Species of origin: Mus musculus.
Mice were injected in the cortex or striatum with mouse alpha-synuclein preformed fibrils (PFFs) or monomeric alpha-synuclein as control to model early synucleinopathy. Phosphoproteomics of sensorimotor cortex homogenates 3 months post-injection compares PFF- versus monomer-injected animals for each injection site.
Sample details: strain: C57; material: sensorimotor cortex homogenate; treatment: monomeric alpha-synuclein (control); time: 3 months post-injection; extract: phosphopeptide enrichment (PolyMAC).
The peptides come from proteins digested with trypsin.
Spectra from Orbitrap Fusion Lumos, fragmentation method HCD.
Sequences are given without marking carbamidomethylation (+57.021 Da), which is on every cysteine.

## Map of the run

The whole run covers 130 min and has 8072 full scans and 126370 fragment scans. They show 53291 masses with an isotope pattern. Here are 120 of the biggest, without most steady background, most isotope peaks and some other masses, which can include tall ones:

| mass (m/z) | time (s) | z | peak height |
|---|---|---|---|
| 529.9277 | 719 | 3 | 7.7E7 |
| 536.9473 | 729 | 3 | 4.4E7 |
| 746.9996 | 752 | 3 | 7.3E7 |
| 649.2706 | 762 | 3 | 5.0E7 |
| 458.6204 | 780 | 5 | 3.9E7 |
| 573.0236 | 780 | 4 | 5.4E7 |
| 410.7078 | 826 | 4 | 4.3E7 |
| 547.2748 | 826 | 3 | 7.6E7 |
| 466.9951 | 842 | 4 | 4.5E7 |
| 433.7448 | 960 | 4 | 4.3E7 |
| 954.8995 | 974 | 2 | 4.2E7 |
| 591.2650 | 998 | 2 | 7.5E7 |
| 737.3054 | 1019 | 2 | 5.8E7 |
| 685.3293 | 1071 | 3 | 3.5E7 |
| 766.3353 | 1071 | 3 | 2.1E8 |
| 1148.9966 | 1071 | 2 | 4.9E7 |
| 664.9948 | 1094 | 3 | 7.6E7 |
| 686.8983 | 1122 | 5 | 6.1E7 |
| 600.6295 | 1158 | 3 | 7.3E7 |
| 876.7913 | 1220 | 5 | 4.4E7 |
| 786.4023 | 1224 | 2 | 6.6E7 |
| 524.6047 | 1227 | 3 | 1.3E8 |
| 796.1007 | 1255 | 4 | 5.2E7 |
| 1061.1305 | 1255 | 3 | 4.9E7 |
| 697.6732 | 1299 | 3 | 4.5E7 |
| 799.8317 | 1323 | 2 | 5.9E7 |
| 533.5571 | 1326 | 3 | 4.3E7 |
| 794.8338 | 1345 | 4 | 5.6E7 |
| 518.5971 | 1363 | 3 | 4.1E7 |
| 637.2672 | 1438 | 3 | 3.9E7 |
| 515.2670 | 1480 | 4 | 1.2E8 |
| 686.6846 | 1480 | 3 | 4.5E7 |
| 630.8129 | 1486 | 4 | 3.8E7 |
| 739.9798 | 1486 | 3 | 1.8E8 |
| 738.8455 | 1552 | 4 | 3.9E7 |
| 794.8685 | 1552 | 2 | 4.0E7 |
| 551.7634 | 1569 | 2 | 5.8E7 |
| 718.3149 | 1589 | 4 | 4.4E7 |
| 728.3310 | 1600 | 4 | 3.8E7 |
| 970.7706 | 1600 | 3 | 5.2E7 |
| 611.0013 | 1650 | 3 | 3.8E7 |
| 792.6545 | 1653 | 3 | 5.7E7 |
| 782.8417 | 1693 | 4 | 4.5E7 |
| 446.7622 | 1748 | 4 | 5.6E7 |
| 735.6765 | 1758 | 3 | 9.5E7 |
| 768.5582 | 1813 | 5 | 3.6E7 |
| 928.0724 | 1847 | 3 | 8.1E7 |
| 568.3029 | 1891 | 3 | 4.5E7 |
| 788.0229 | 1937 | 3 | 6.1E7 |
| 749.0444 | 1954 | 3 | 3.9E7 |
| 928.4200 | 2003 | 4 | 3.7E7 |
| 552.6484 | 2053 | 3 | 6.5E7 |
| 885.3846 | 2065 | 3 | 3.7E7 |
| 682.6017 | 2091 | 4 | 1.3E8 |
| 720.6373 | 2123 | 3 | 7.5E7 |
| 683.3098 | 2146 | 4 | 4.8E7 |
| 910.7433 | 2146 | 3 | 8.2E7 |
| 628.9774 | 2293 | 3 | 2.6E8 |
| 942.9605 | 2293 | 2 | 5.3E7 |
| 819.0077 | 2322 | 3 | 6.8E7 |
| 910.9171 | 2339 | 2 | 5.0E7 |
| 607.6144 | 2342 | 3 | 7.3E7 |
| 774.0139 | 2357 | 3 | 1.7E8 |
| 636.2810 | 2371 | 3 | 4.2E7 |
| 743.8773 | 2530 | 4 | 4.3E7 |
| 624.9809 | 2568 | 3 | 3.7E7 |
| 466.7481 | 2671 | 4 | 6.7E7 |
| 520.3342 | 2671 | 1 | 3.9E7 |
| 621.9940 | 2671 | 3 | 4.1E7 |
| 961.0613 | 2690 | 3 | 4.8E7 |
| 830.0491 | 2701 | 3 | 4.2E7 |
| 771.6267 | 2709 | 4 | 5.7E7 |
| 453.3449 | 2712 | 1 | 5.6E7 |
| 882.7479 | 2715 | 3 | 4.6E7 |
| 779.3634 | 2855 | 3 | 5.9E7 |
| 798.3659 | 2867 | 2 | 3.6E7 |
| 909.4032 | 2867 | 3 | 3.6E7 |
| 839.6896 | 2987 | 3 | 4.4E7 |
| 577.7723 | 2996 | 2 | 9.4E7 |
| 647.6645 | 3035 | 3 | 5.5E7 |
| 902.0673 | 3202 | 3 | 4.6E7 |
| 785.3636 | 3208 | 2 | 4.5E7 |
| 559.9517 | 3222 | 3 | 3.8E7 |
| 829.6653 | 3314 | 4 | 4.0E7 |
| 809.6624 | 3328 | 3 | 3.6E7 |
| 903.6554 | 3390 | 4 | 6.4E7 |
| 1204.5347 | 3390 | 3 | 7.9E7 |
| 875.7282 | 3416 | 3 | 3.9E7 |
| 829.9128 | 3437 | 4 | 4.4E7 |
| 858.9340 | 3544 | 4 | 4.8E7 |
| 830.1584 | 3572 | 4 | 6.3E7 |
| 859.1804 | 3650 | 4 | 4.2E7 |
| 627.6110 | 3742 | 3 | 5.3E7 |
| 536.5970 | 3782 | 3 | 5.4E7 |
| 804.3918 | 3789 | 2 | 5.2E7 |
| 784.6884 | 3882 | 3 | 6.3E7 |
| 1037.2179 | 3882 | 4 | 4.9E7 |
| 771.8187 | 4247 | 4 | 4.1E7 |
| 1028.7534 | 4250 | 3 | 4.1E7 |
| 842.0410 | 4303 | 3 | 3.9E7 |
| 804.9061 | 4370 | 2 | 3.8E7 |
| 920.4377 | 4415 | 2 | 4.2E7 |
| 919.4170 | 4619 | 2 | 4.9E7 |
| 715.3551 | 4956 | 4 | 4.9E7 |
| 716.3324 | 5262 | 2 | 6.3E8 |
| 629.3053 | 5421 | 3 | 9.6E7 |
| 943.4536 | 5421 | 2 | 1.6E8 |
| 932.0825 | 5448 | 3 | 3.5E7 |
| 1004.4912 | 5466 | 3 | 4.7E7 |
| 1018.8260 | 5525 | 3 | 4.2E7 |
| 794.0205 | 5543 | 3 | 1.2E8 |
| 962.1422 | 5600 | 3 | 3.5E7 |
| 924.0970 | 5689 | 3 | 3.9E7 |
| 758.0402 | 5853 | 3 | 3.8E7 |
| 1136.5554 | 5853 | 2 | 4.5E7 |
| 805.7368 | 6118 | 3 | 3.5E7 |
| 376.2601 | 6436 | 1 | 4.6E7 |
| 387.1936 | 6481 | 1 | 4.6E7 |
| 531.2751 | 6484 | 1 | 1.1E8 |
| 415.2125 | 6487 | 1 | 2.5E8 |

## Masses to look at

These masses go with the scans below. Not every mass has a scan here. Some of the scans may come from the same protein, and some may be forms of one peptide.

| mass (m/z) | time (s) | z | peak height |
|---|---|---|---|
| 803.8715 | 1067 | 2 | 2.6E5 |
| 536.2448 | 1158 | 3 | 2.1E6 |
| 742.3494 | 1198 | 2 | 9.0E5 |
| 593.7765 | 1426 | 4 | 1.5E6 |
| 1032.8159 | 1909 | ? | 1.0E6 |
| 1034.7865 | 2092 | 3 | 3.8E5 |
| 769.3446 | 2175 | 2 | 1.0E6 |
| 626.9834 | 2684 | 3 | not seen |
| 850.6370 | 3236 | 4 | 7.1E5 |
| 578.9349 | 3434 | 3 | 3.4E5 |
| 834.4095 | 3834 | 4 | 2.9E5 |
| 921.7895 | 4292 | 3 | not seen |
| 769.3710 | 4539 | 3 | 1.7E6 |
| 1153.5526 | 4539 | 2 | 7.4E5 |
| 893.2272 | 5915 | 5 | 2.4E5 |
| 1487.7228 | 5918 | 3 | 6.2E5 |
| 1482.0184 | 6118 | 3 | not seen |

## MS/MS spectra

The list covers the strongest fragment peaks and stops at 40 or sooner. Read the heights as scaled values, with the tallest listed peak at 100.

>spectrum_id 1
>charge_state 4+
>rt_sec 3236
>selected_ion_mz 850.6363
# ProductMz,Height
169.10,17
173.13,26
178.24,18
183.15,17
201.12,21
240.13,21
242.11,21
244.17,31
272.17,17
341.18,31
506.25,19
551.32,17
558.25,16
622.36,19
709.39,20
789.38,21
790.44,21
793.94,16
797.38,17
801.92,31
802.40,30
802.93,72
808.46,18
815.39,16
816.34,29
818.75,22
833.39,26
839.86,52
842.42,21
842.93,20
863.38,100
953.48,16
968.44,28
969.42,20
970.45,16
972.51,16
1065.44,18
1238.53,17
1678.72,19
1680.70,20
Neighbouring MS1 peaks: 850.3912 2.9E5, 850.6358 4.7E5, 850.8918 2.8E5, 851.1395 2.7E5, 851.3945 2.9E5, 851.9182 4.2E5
Interpretation: TVGT[Phospho]PIASVPGSTNTGTVPGSEKDSDPMETEEK selected as M+1
Conf.: 0.65
Other contenders: T[Phospho]VGTPIASVPGSTNTGTVPGSEKDSDPMETEEK selected as M+1 0.10
Localization is not certain.
Ions assigned for the first candidate: y4 at 506.25; y7 +PME at 863.38; y9 +SD at 1065.44; y15 at 1678.72; y15^2 at 839.86; y18^2 +GTV at 968.44; b2 +TV at 201.12; y24-NH3^2 at 1238.53; b3-H2O at 240.13; b4-H3PO4 at 341.18; b6-H3PO4 at 551.32; b7-H3PO4 at 622.36; b8-H3PO4 at 709.39; b9-H3PO4 at 808.46; a2 at 173.13; int. PGS at 242.11; int. PGSTNT at 558.25

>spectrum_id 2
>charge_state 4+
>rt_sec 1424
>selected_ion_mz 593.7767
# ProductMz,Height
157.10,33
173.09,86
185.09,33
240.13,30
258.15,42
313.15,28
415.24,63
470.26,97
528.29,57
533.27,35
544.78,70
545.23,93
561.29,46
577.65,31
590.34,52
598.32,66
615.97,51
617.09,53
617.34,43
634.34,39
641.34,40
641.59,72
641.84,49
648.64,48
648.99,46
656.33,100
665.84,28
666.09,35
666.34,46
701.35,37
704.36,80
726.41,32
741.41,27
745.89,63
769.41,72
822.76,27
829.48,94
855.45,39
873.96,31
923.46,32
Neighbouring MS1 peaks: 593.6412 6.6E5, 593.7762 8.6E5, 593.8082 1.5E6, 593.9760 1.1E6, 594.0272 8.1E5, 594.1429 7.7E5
Interpretation: TASAVAGKT[Phospho]PDAS[Phospho]PEPKDQTLK
Conf.: 0.30
Other contenders: TAS[Phospho]AVAGKTPDAS[Phospho]PEPKDQTLK 0.25
Localization is not certain.
Ions assigned for the first candidate: y7 at 829.48; y7^2 at 415.24; y9^2 +PE at 528.29; b2 +TA at 173.09; y11-H3PO4^2 at 598.32; y13-H3PO4^2 at 704.36; b4-H2O at 313.15; b9-H3PO4 at 769.41; int. SAV-H2O at 240.13; int. SAV at 258.15

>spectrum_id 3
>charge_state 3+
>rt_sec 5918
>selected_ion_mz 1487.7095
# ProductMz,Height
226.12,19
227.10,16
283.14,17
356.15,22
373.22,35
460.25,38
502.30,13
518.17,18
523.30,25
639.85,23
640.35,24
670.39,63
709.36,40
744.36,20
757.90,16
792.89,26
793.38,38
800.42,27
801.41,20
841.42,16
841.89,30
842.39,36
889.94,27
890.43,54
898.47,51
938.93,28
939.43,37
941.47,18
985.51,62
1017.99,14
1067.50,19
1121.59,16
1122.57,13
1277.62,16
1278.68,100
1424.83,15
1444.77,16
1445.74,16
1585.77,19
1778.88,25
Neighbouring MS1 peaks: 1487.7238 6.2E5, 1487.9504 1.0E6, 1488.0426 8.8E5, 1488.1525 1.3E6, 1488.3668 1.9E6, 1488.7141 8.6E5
Interpretation: QLT[Phospho]ACPELPHNVQEILGLAQPEEPSSPS[Phospho]PPVSPMPLSPTR
Conf.: 0.20
Other contenders: QLT[Phospho]ACPELPHNVQEILGLAQPEEPSS[Phospho]PSPPVSPMPLSPTR 0.20; QLTACPELPHNVQEILGLAQPEEPSS[Phospho]PS[Phospho]PPVSPMPLSPTR 0.10
Localization is not certain.
Ions assigned for the first candidate: y3 +PTR at 373.22; y4 +S at 460.25; y6 +PL at 670.39; y8 +PM at 898.47; y9 +S at 985.51; y12 +PPV at 1278.68; y12^2 at 639.85; y14-H3PO4 at 1444.77; int. PEE at 356.15; y12^2 iso1 at 640.35

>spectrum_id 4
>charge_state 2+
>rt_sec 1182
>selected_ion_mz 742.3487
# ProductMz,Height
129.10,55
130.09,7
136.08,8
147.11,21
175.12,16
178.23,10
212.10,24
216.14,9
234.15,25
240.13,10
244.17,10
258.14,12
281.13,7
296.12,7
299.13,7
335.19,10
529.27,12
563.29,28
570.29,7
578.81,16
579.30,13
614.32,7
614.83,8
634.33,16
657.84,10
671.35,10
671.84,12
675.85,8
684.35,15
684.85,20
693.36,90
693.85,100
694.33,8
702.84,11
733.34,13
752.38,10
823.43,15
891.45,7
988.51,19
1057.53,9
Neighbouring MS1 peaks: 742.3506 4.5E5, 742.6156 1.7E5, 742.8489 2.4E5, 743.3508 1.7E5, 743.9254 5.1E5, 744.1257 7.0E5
Interpretation: ASAVS[Phospho]PEKAPMTSK
Conf.: 0.99
Ions assigned: y1 +K at 147.11; y2 +S at 234.15; y3 +T at 335.19; y5 +PM at 563.29; y6 +A at 634.33; y9 +PEK at 988.51; y1-H2O at 129.10; y1-NH3 at 130.09; y2-H2O at 216.14; y10-H3PO4 at 1057.53; y10-H3PO4^2 at 529.27; y11-H3PO4^2 at 578.81; y13-H3PO4^2 at 657.84; b3-H2O at 212.10; b9-H3PO4 at 823.43; precursor-H3PO4^2 at 693.36; precursor-H2O^2 at 733.34; int. EK-H2O at 240.13; int. EK at 258.14

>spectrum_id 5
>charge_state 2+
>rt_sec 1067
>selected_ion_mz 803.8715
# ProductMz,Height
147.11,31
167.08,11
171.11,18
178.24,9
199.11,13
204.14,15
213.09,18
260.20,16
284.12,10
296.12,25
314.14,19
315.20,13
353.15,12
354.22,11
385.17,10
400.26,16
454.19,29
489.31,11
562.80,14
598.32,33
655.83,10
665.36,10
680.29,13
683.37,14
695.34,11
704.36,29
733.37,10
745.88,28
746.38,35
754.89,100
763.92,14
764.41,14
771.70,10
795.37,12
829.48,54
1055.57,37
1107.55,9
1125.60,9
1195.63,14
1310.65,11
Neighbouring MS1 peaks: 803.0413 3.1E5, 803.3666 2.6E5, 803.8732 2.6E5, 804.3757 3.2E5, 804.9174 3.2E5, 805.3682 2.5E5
Interpretation: TPDAS[Phospho]PEPKDQTLK
Conf.: 0.99
Ions assigned: y1 +K at 147.11; y2 +L at 260.20; y4 +QT at 489.31; y7 +PKD at 829.48; y9 +PE at 1055.57; b2 +TP at 199.11; b3 +D at 314.14; b4 +A at 385.17; y10-H3PO4^2 at 562.80; y11-H3PO4 at 1195.63; y11-H3PO4^2 at 598.32; y12-H3PO4 at 1310.65; y12-H3PO4^2 at 655.83; y13-H3PO4^2 at 704.36; b3-H2O at 296.12; b5-H3PO4 at 454.19; b7-H3PO4 at 680.29; a2 at 171.11; precursor-H3PO4^2 at 754.89; int. PD at 213.09; int. PDA at 284.12

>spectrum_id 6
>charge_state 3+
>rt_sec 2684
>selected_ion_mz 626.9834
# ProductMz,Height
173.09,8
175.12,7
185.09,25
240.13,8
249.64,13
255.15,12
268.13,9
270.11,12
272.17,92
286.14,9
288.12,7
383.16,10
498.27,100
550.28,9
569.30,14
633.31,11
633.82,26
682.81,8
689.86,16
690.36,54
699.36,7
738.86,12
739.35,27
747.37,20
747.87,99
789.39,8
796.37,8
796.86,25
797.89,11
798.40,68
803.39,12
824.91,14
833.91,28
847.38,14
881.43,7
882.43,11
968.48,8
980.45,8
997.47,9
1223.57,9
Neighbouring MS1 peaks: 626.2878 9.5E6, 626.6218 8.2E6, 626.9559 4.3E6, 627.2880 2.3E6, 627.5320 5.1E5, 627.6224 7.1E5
Interpretation: ENVKLHCSVAGWPEPR
Conf.: 0.90
Ions assigned: y1 +R at 175.12; y2 +P at 272.17; y4 +PE at 498.27; y4^2 at 249.64; b7 at 881.43; y2-NH3 at 255.15

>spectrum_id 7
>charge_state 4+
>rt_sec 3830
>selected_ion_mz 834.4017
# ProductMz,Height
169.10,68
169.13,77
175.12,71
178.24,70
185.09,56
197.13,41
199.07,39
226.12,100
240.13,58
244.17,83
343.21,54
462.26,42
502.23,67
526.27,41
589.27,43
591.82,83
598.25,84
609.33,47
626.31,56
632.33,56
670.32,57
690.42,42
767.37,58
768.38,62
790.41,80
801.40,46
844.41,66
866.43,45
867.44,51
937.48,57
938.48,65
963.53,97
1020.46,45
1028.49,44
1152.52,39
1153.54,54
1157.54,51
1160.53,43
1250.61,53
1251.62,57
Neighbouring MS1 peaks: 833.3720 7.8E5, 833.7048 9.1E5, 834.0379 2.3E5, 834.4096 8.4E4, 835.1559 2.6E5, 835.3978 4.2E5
Interpretation: no confident match

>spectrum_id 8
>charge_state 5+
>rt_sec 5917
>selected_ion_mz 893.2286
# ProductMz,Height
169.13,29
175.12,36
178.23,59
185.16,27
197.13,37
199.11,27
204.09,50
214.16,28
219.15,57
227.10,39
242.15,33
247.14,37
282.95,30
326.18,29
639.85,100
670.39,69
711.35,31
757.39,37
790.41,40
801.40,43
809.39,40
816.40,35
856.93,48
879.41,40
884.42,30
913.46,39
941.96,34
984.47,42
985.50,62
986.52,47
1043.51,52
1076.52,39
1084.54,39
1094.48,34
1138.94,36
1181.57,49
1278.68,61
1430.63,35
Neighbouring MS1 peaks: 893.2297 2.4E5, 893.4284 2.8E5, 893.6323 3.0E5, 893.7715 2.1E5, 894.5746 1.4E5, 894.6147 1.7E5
Interpretation: QLTACPELPHNVQEILGLAQPEEPSS[Phospho]PS[Phospho]PPVSPMPLSPTR selected as M+1
Conf.: 0.25
Other contenders: QLTACPELPHNVQEILGLAQPEEPS[Phospho]S[Phospho]PSPPVSPMPLSPTR selected as M+1 0.10; QLTACPELPHNVQEILGLAQPEEPS[Phospho]SPS[Phospho]PPVSPMPLSPTR selected as M+1 0.10; QLT[Phospho]ACPELPHNVQEILGLAQPEEPSS[Phospho]PSPPVSPMPLSPTR selected as M+1 0.05
Localization is not certain.
Ions assigned for the first candidate: y1 +R at 175.12; y6 at 670.39; y9 +SPM at 985.50; y12 +PPV at 1278.68; y12^2 at 639.85; b2 +QL at 242.15; b8 at 913.46; b14^2 at 809.39; b3-NH3 at 326.18; b15-H2O^2 at 856.93; b17-H2O^2 at 941.96; a2 at 214.16

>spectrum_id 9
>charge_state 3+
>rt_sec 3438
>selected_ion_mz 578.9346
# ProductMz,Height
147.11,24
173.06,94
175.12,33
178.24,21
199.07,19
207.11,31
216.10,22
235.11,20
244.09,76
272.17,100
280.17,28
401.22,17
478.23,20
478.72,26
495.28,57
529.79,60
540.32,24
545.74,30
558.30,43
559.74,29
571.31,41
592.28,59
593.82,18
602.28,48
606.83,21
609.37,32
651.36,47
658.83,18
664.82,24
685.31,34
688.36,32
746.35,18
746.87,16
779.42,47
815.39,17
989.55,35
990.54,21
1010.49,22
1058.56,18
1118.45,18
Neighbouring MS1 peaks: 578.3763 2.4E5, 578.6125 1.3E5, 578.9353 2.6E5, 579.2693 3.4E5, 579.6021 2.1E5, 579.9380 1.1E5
Interpretation: DGAYATS[Phospho]PLQHLEPR
Conf.: 0.98
Ions assigned: y1 +R at 175.12; y2 +P at 272.17; y5 +HLE at 651.36; y6 +Q at 779.42; y8 +PL at 989.55; y8^2 at 495.28; y11^2 +ATS[Phospho] at 664.82; y12^2 +Y at 746.35; b2 +DG at 173.06; b3 +A at 244.09; y9-H3PO4^2 at 529.79; a3 at 216.10; int. AY-CO at 207.11; int. AY at 235.11

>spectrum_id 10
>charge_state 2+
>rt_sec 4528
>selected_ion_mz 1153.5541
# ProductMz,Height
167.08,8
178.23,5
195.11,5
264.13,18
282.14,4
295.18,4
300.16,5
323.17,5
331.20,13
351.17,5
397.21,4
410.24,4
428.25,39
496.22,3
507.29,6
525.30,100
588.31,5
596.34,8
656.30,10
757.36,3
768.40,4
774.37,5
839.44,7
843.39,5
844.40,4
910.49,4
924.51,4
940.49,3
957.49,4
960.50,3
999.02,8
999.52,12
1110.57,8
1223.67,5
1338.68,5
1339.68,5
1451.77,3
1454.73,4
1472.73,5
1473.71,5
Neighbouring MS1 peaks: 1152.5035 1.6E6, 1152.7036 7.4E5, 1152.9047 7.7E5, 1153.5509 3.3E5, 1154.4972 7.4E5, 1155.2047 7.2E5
Interpretation: AAS[Phospho]PPSYTLDLGESQLAPPPSK
Conf.: 0.90
Other contenders: AASPPS[Phospho]YTLDLGESQLAPPPSK 0.05
Localization is not certain.
Ions assigned for the first candidate: y3 +PSK at 331.20; y4 +P at 428.25; y5 +P at 525.30; y6 +A at 596.34; y9 +SQL at 924.51; y11 +GE at 1110.57; y12 +L at 1223.67; y13 +D at 1338.68; y14 +L at 1451.77; y19^2 at 999.02; y4-H2O at 410.24; y5-H2O at 507.29; y15-NH3^2 at 768.40; b7-H3PO4 at 656.30; b8-H3PO4 at 757.36; int. PP at 195.11; int. PPS-H2O at 264.13; int. PPS at 282.14; int. LGE at 300.16; y19^2 iso1 at 999.52; y13 iso1 at 1339.68

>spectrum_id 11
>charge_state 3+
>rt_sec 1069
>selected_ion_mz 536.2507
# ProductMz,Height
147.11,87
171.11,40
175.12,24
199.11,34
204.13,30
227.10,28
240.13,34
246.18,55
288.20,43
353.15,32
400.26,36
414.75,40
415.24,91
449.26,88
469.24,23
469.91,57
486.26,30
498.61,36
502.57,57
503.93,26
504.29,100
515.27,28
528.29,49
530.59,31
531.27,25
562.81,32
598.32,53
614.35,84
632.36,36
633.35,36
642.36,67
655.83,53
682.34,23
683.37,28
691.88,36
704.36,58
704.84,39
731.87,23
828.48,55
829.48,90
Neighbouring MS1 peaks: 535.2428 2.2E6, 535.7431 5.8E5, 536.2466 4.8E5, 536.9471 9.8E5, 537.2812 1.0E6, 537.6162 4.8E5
The same neutral mass as scan 5, at another charge and at about the same time. The peaks in common include that scan's b2, y1 and y7.
Interpretation: TPDAS[Phospho]PEPKDQTLK
Conf.: 0.99
Ions assigned: y1 +K at 147.11; y7 at 829.48; y7^2 at 415.24; y9^2 +PE at 528.29; y13^3 at 502.57; b2 +TP at 199.11; y11-H3PO4^2 at 598.32; y12-H3PO4^2 at 655.83; y13-H3PO4^2 at 704.36; a2 at 171.11; int. PKDQ at 469.24; int. PKDQTL at 683.37

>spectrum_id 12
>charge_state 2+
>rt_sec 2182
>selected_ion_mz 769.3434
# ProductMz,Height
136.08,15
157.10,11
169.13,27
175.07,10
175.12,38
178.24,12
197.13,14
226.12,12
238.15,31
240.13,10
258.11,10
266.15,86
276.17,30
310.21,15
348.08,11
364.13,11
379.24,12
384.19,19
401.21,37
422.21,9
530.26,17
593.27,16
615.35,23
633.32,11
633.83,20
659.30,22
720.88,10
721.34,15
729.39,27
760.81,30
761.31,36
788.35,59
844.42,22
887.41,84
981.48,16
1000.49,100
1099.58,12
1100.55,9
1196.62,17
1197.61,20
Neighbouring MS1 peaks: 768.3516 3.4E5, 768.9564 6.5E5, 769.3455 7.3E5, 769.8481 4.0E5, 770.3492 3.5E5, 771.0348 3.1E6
Interpretation: SSS[Phospho]PVLVEEEPER
Conf.: 0.98
Ions assigned: y1 +R at 175.12; y3 +PE at 401.21; y4 +E at 530.26; y5 +E at 659.30; y6 +E at 788.35; y7 +V at 887.41; y8 +L at 1000.49; y10 +PV at 1196.62; b2 +SS at 175.07; y3-NH3 at 384.19; y11-H3PO4^2 at 633.32; int. PV-CO at 169.13; int. PV at 197.13; int. PVL at 310.21; int. S[Phospho]PV at 364.13

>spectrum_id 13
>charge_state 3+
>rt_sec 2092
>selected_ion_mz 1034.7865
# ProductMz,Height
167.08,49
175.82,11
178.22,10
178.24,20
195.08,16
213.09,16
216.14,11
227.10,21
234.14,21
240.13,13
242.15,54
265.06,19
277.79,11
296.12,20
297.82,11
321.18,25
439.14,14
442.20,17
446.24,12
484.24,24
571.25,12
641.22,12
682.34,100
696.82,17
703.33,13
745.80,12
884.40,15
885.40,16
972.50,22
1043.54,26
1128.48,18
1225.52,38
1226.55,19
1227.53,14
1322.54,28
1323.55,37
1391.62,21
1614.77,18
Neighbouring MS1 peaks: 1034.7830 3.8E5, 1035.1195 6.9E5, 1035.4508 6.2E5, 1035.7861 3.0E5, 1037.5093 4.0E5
Interpretation: IQVSSEKEAAPDTGAEPS[Phospho]PEDSDPTYSSK
Conf.: 0.85
Ions assigned: y2 +SK at 234.14; y3 +S at 321.18; y4 +Y at 484.24; y6 +PT at 682.34; y8 +SD at 884.40; y10 +ED at 1128.48; y11 +P at 1225.52; b2 +IQ at 242.15; b9 at 972.50; b10 +A at 1043.54; y2-H2O at 216.14; int. PD at 213.09; int. EP at 227.10; int. AAP at 240.13; int. PS[Phospho] at 265.06; int. PDTGA at 442.20; y8 iso1 at 885.40

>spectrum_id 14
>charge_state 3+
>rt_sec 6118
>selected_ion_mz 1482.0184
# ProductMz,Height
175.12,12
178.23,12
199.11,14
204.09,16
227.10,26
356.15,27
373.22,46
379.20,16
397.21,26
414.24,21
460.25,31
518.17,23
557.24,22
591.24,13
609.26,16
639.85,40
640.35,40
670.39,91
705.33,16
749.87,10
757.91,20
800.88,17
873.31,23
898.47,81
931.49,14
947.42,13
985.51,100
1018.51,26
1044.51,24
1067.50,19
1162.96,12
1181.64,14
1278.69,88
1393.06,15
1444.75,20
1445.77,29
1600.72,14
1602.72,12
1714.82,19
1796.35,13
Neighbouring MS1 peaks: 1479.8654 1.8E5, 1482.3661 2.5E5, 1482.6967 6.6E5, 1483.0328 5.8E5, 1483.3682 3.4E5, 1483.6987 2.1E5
Interpretation: [Gln->pyro-Glu]-QLTACPELPHNVQEILGLAQPEEPSS[Phospho]PS[Phospho]PPVSPMPLSPTR
Conf.: 0.65
Other contenders: [Gln->pyro-Glu]-QLTACPELPHNVQEILGLAQPEEPS[Phospho]SPS[Phospho]PPVSPMPLSPTR 0.15; [Gln->pyro-Glu]-QLTACPELPHNVQEILGLAQPEEPS[Phospho]S[Phospho]PSPPVSPMPLSPTR 0.10
Localization is not certain.
Ions assigned for the first candidate: y1 +R at 175.12; y3 +PT at 373.22; y4 +S at 460.25; y6 +PL at 670.39; y8 +PM at 898.47; y9 +S at 985.51; y11 +PV at 1181.64; y12 +P at 1278.69; y12^2 at 639.85; y17^2 at 947.42; b4 at 397.21; b5 +C at 557.24; b14^2 at 800.88; b4-H2O at 379.20; int. PT at 199.11; int. PE at 227.10; int. PEE at 356.15; int. PHNVQE at 705.33; y12^2 iso1 at 640.35

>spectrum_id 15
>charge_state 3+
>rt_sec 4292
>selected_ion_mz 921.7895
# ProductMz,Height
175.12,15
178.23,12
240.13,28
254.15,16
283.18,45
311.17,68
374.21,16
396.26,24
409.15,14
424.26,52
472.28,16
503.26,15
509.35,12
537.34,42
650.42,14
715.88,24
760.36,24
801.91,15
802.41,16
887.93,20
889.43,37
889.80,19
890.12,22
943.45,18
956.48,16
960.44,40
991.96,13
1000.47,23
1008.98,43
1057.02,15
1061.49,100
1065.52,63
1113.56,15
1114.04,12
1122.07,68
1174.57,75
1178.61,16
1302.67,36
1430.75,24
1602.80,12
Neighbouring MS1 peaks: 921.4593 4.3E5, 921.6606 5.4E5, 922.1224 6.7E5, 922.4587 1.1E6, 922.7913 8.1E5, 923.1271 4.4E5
Interpretation: GIS[Phospho]ALLLNQGNGDKKITAEQEEAQR
Conf.: 0.90
Ions assigned: y1 +R at 175.12; y3 +AQ at 374.21; y4 +E at 503.26; y6 +QE at 760.36; y8 +AE at 960.44; y9 +T at 1061.49; y10 +I at 1174.57; y11 +K at 1302.67; y12 +K at 1430.75; y12^2 at 715.88; y14 +GD at 1602.80; y14^2 at 801.91; b4 at 409.15; b3-H3PO4 at 240.13; b4-H3PO4 at 311.17; b5-H3PO4 at 424.26; b6-H3PO4 at 537.34; b7-H3PO4 at 650.42; b21-H2O^2 at 1122.07; y14^2 iso1 at 802.41

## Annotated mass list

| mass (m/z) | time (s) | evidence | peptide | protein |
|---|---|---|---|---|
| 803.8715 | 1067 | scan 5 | TPDAS[Phospho]PEPKDQTLK | Psmd1 |
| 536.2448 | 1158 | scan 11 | TPDAS[Phospho]PEPKDQTLK | Psmd1 |
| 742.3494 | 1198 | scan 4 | ASAVS[Phospho]PEKAPMTSK | Tcof1 |
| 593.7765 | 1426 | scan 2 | TASAVAGKT[Phospho]PDAS[Phospho]PEPKDQTLK (only a guess) | Psmd1, if the peptide is right |
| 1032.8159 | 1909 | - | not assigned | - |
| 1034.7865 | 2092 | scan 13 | IQVSSEKEAAPDTGAEPS[Phospho]PEDSDPTYSSK | Ccar2 |
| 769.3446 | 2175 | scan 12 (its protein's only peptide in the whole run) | SSS[Phospho]PVLVEEEPER | Phactr4 (rests on one peptide) |
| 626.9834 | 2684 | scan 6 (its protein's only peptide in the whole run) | ENVKLHCSVAGWPEPR | Myom1 (rests on one peptide) |
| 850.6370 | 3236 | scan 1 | TVGT[Phospho]PIASVPGSTNTGTVPGSEKDSDPMETEEK selected as M+1 (uncertain) | Psmd1, if the peptide is right |
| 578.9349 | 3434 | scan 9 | DGAYATS[Phospho]PLQHLEPR | RIKEN cDNA B630019K06 gene (Q7TNS5) |
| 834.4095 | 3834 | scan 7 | not assigned | - |
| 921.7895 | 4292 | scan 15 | GIS[Phospho]ALLLNQGNGDKKITAEQEEAQR | Slc8a2 |
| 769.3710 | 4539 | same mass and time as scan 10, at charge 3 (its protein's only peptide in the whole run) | AAS[Phospho]PPSYTLDLGESQLAPPPSK (site uncertain) | Strip2 (rests on one peptide) |
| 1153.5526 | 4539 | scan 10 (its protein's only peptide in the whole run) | AAS[Phospho]PPSYTLDLGESQLAPPPSK (site uncertain) | Strip2 (rests on one peptide) |
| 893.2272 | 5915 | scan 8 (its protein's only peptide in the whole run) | QLTACPELPHNVQEILGLAQPEEPSS[Phospho]PS[Phospho]PPVSPMPLSPTR selected as M+1 (only a guess) | Tbc1d17, if the peptide is right (rests on one peptide) |
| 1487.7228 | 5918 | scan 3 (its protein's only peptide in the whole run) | QLT[Phospho]ACPELPHNVQEILGLAQPEEPSSPS[Phospho]PPVSPMPLSPTR (only a guess) | Tbc1d17, if the peptide is right (rests on one peptide) |
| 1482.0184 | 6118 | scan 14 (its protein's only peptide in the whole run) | [Gln->pyro-Glu]-QLTACPELPHNVQEILGLAQPEEPSS[Phospho]PS[Phospho]PPVSPMPLSPTR (site uncertain) | Tbc1d17 (rests on one peptide) |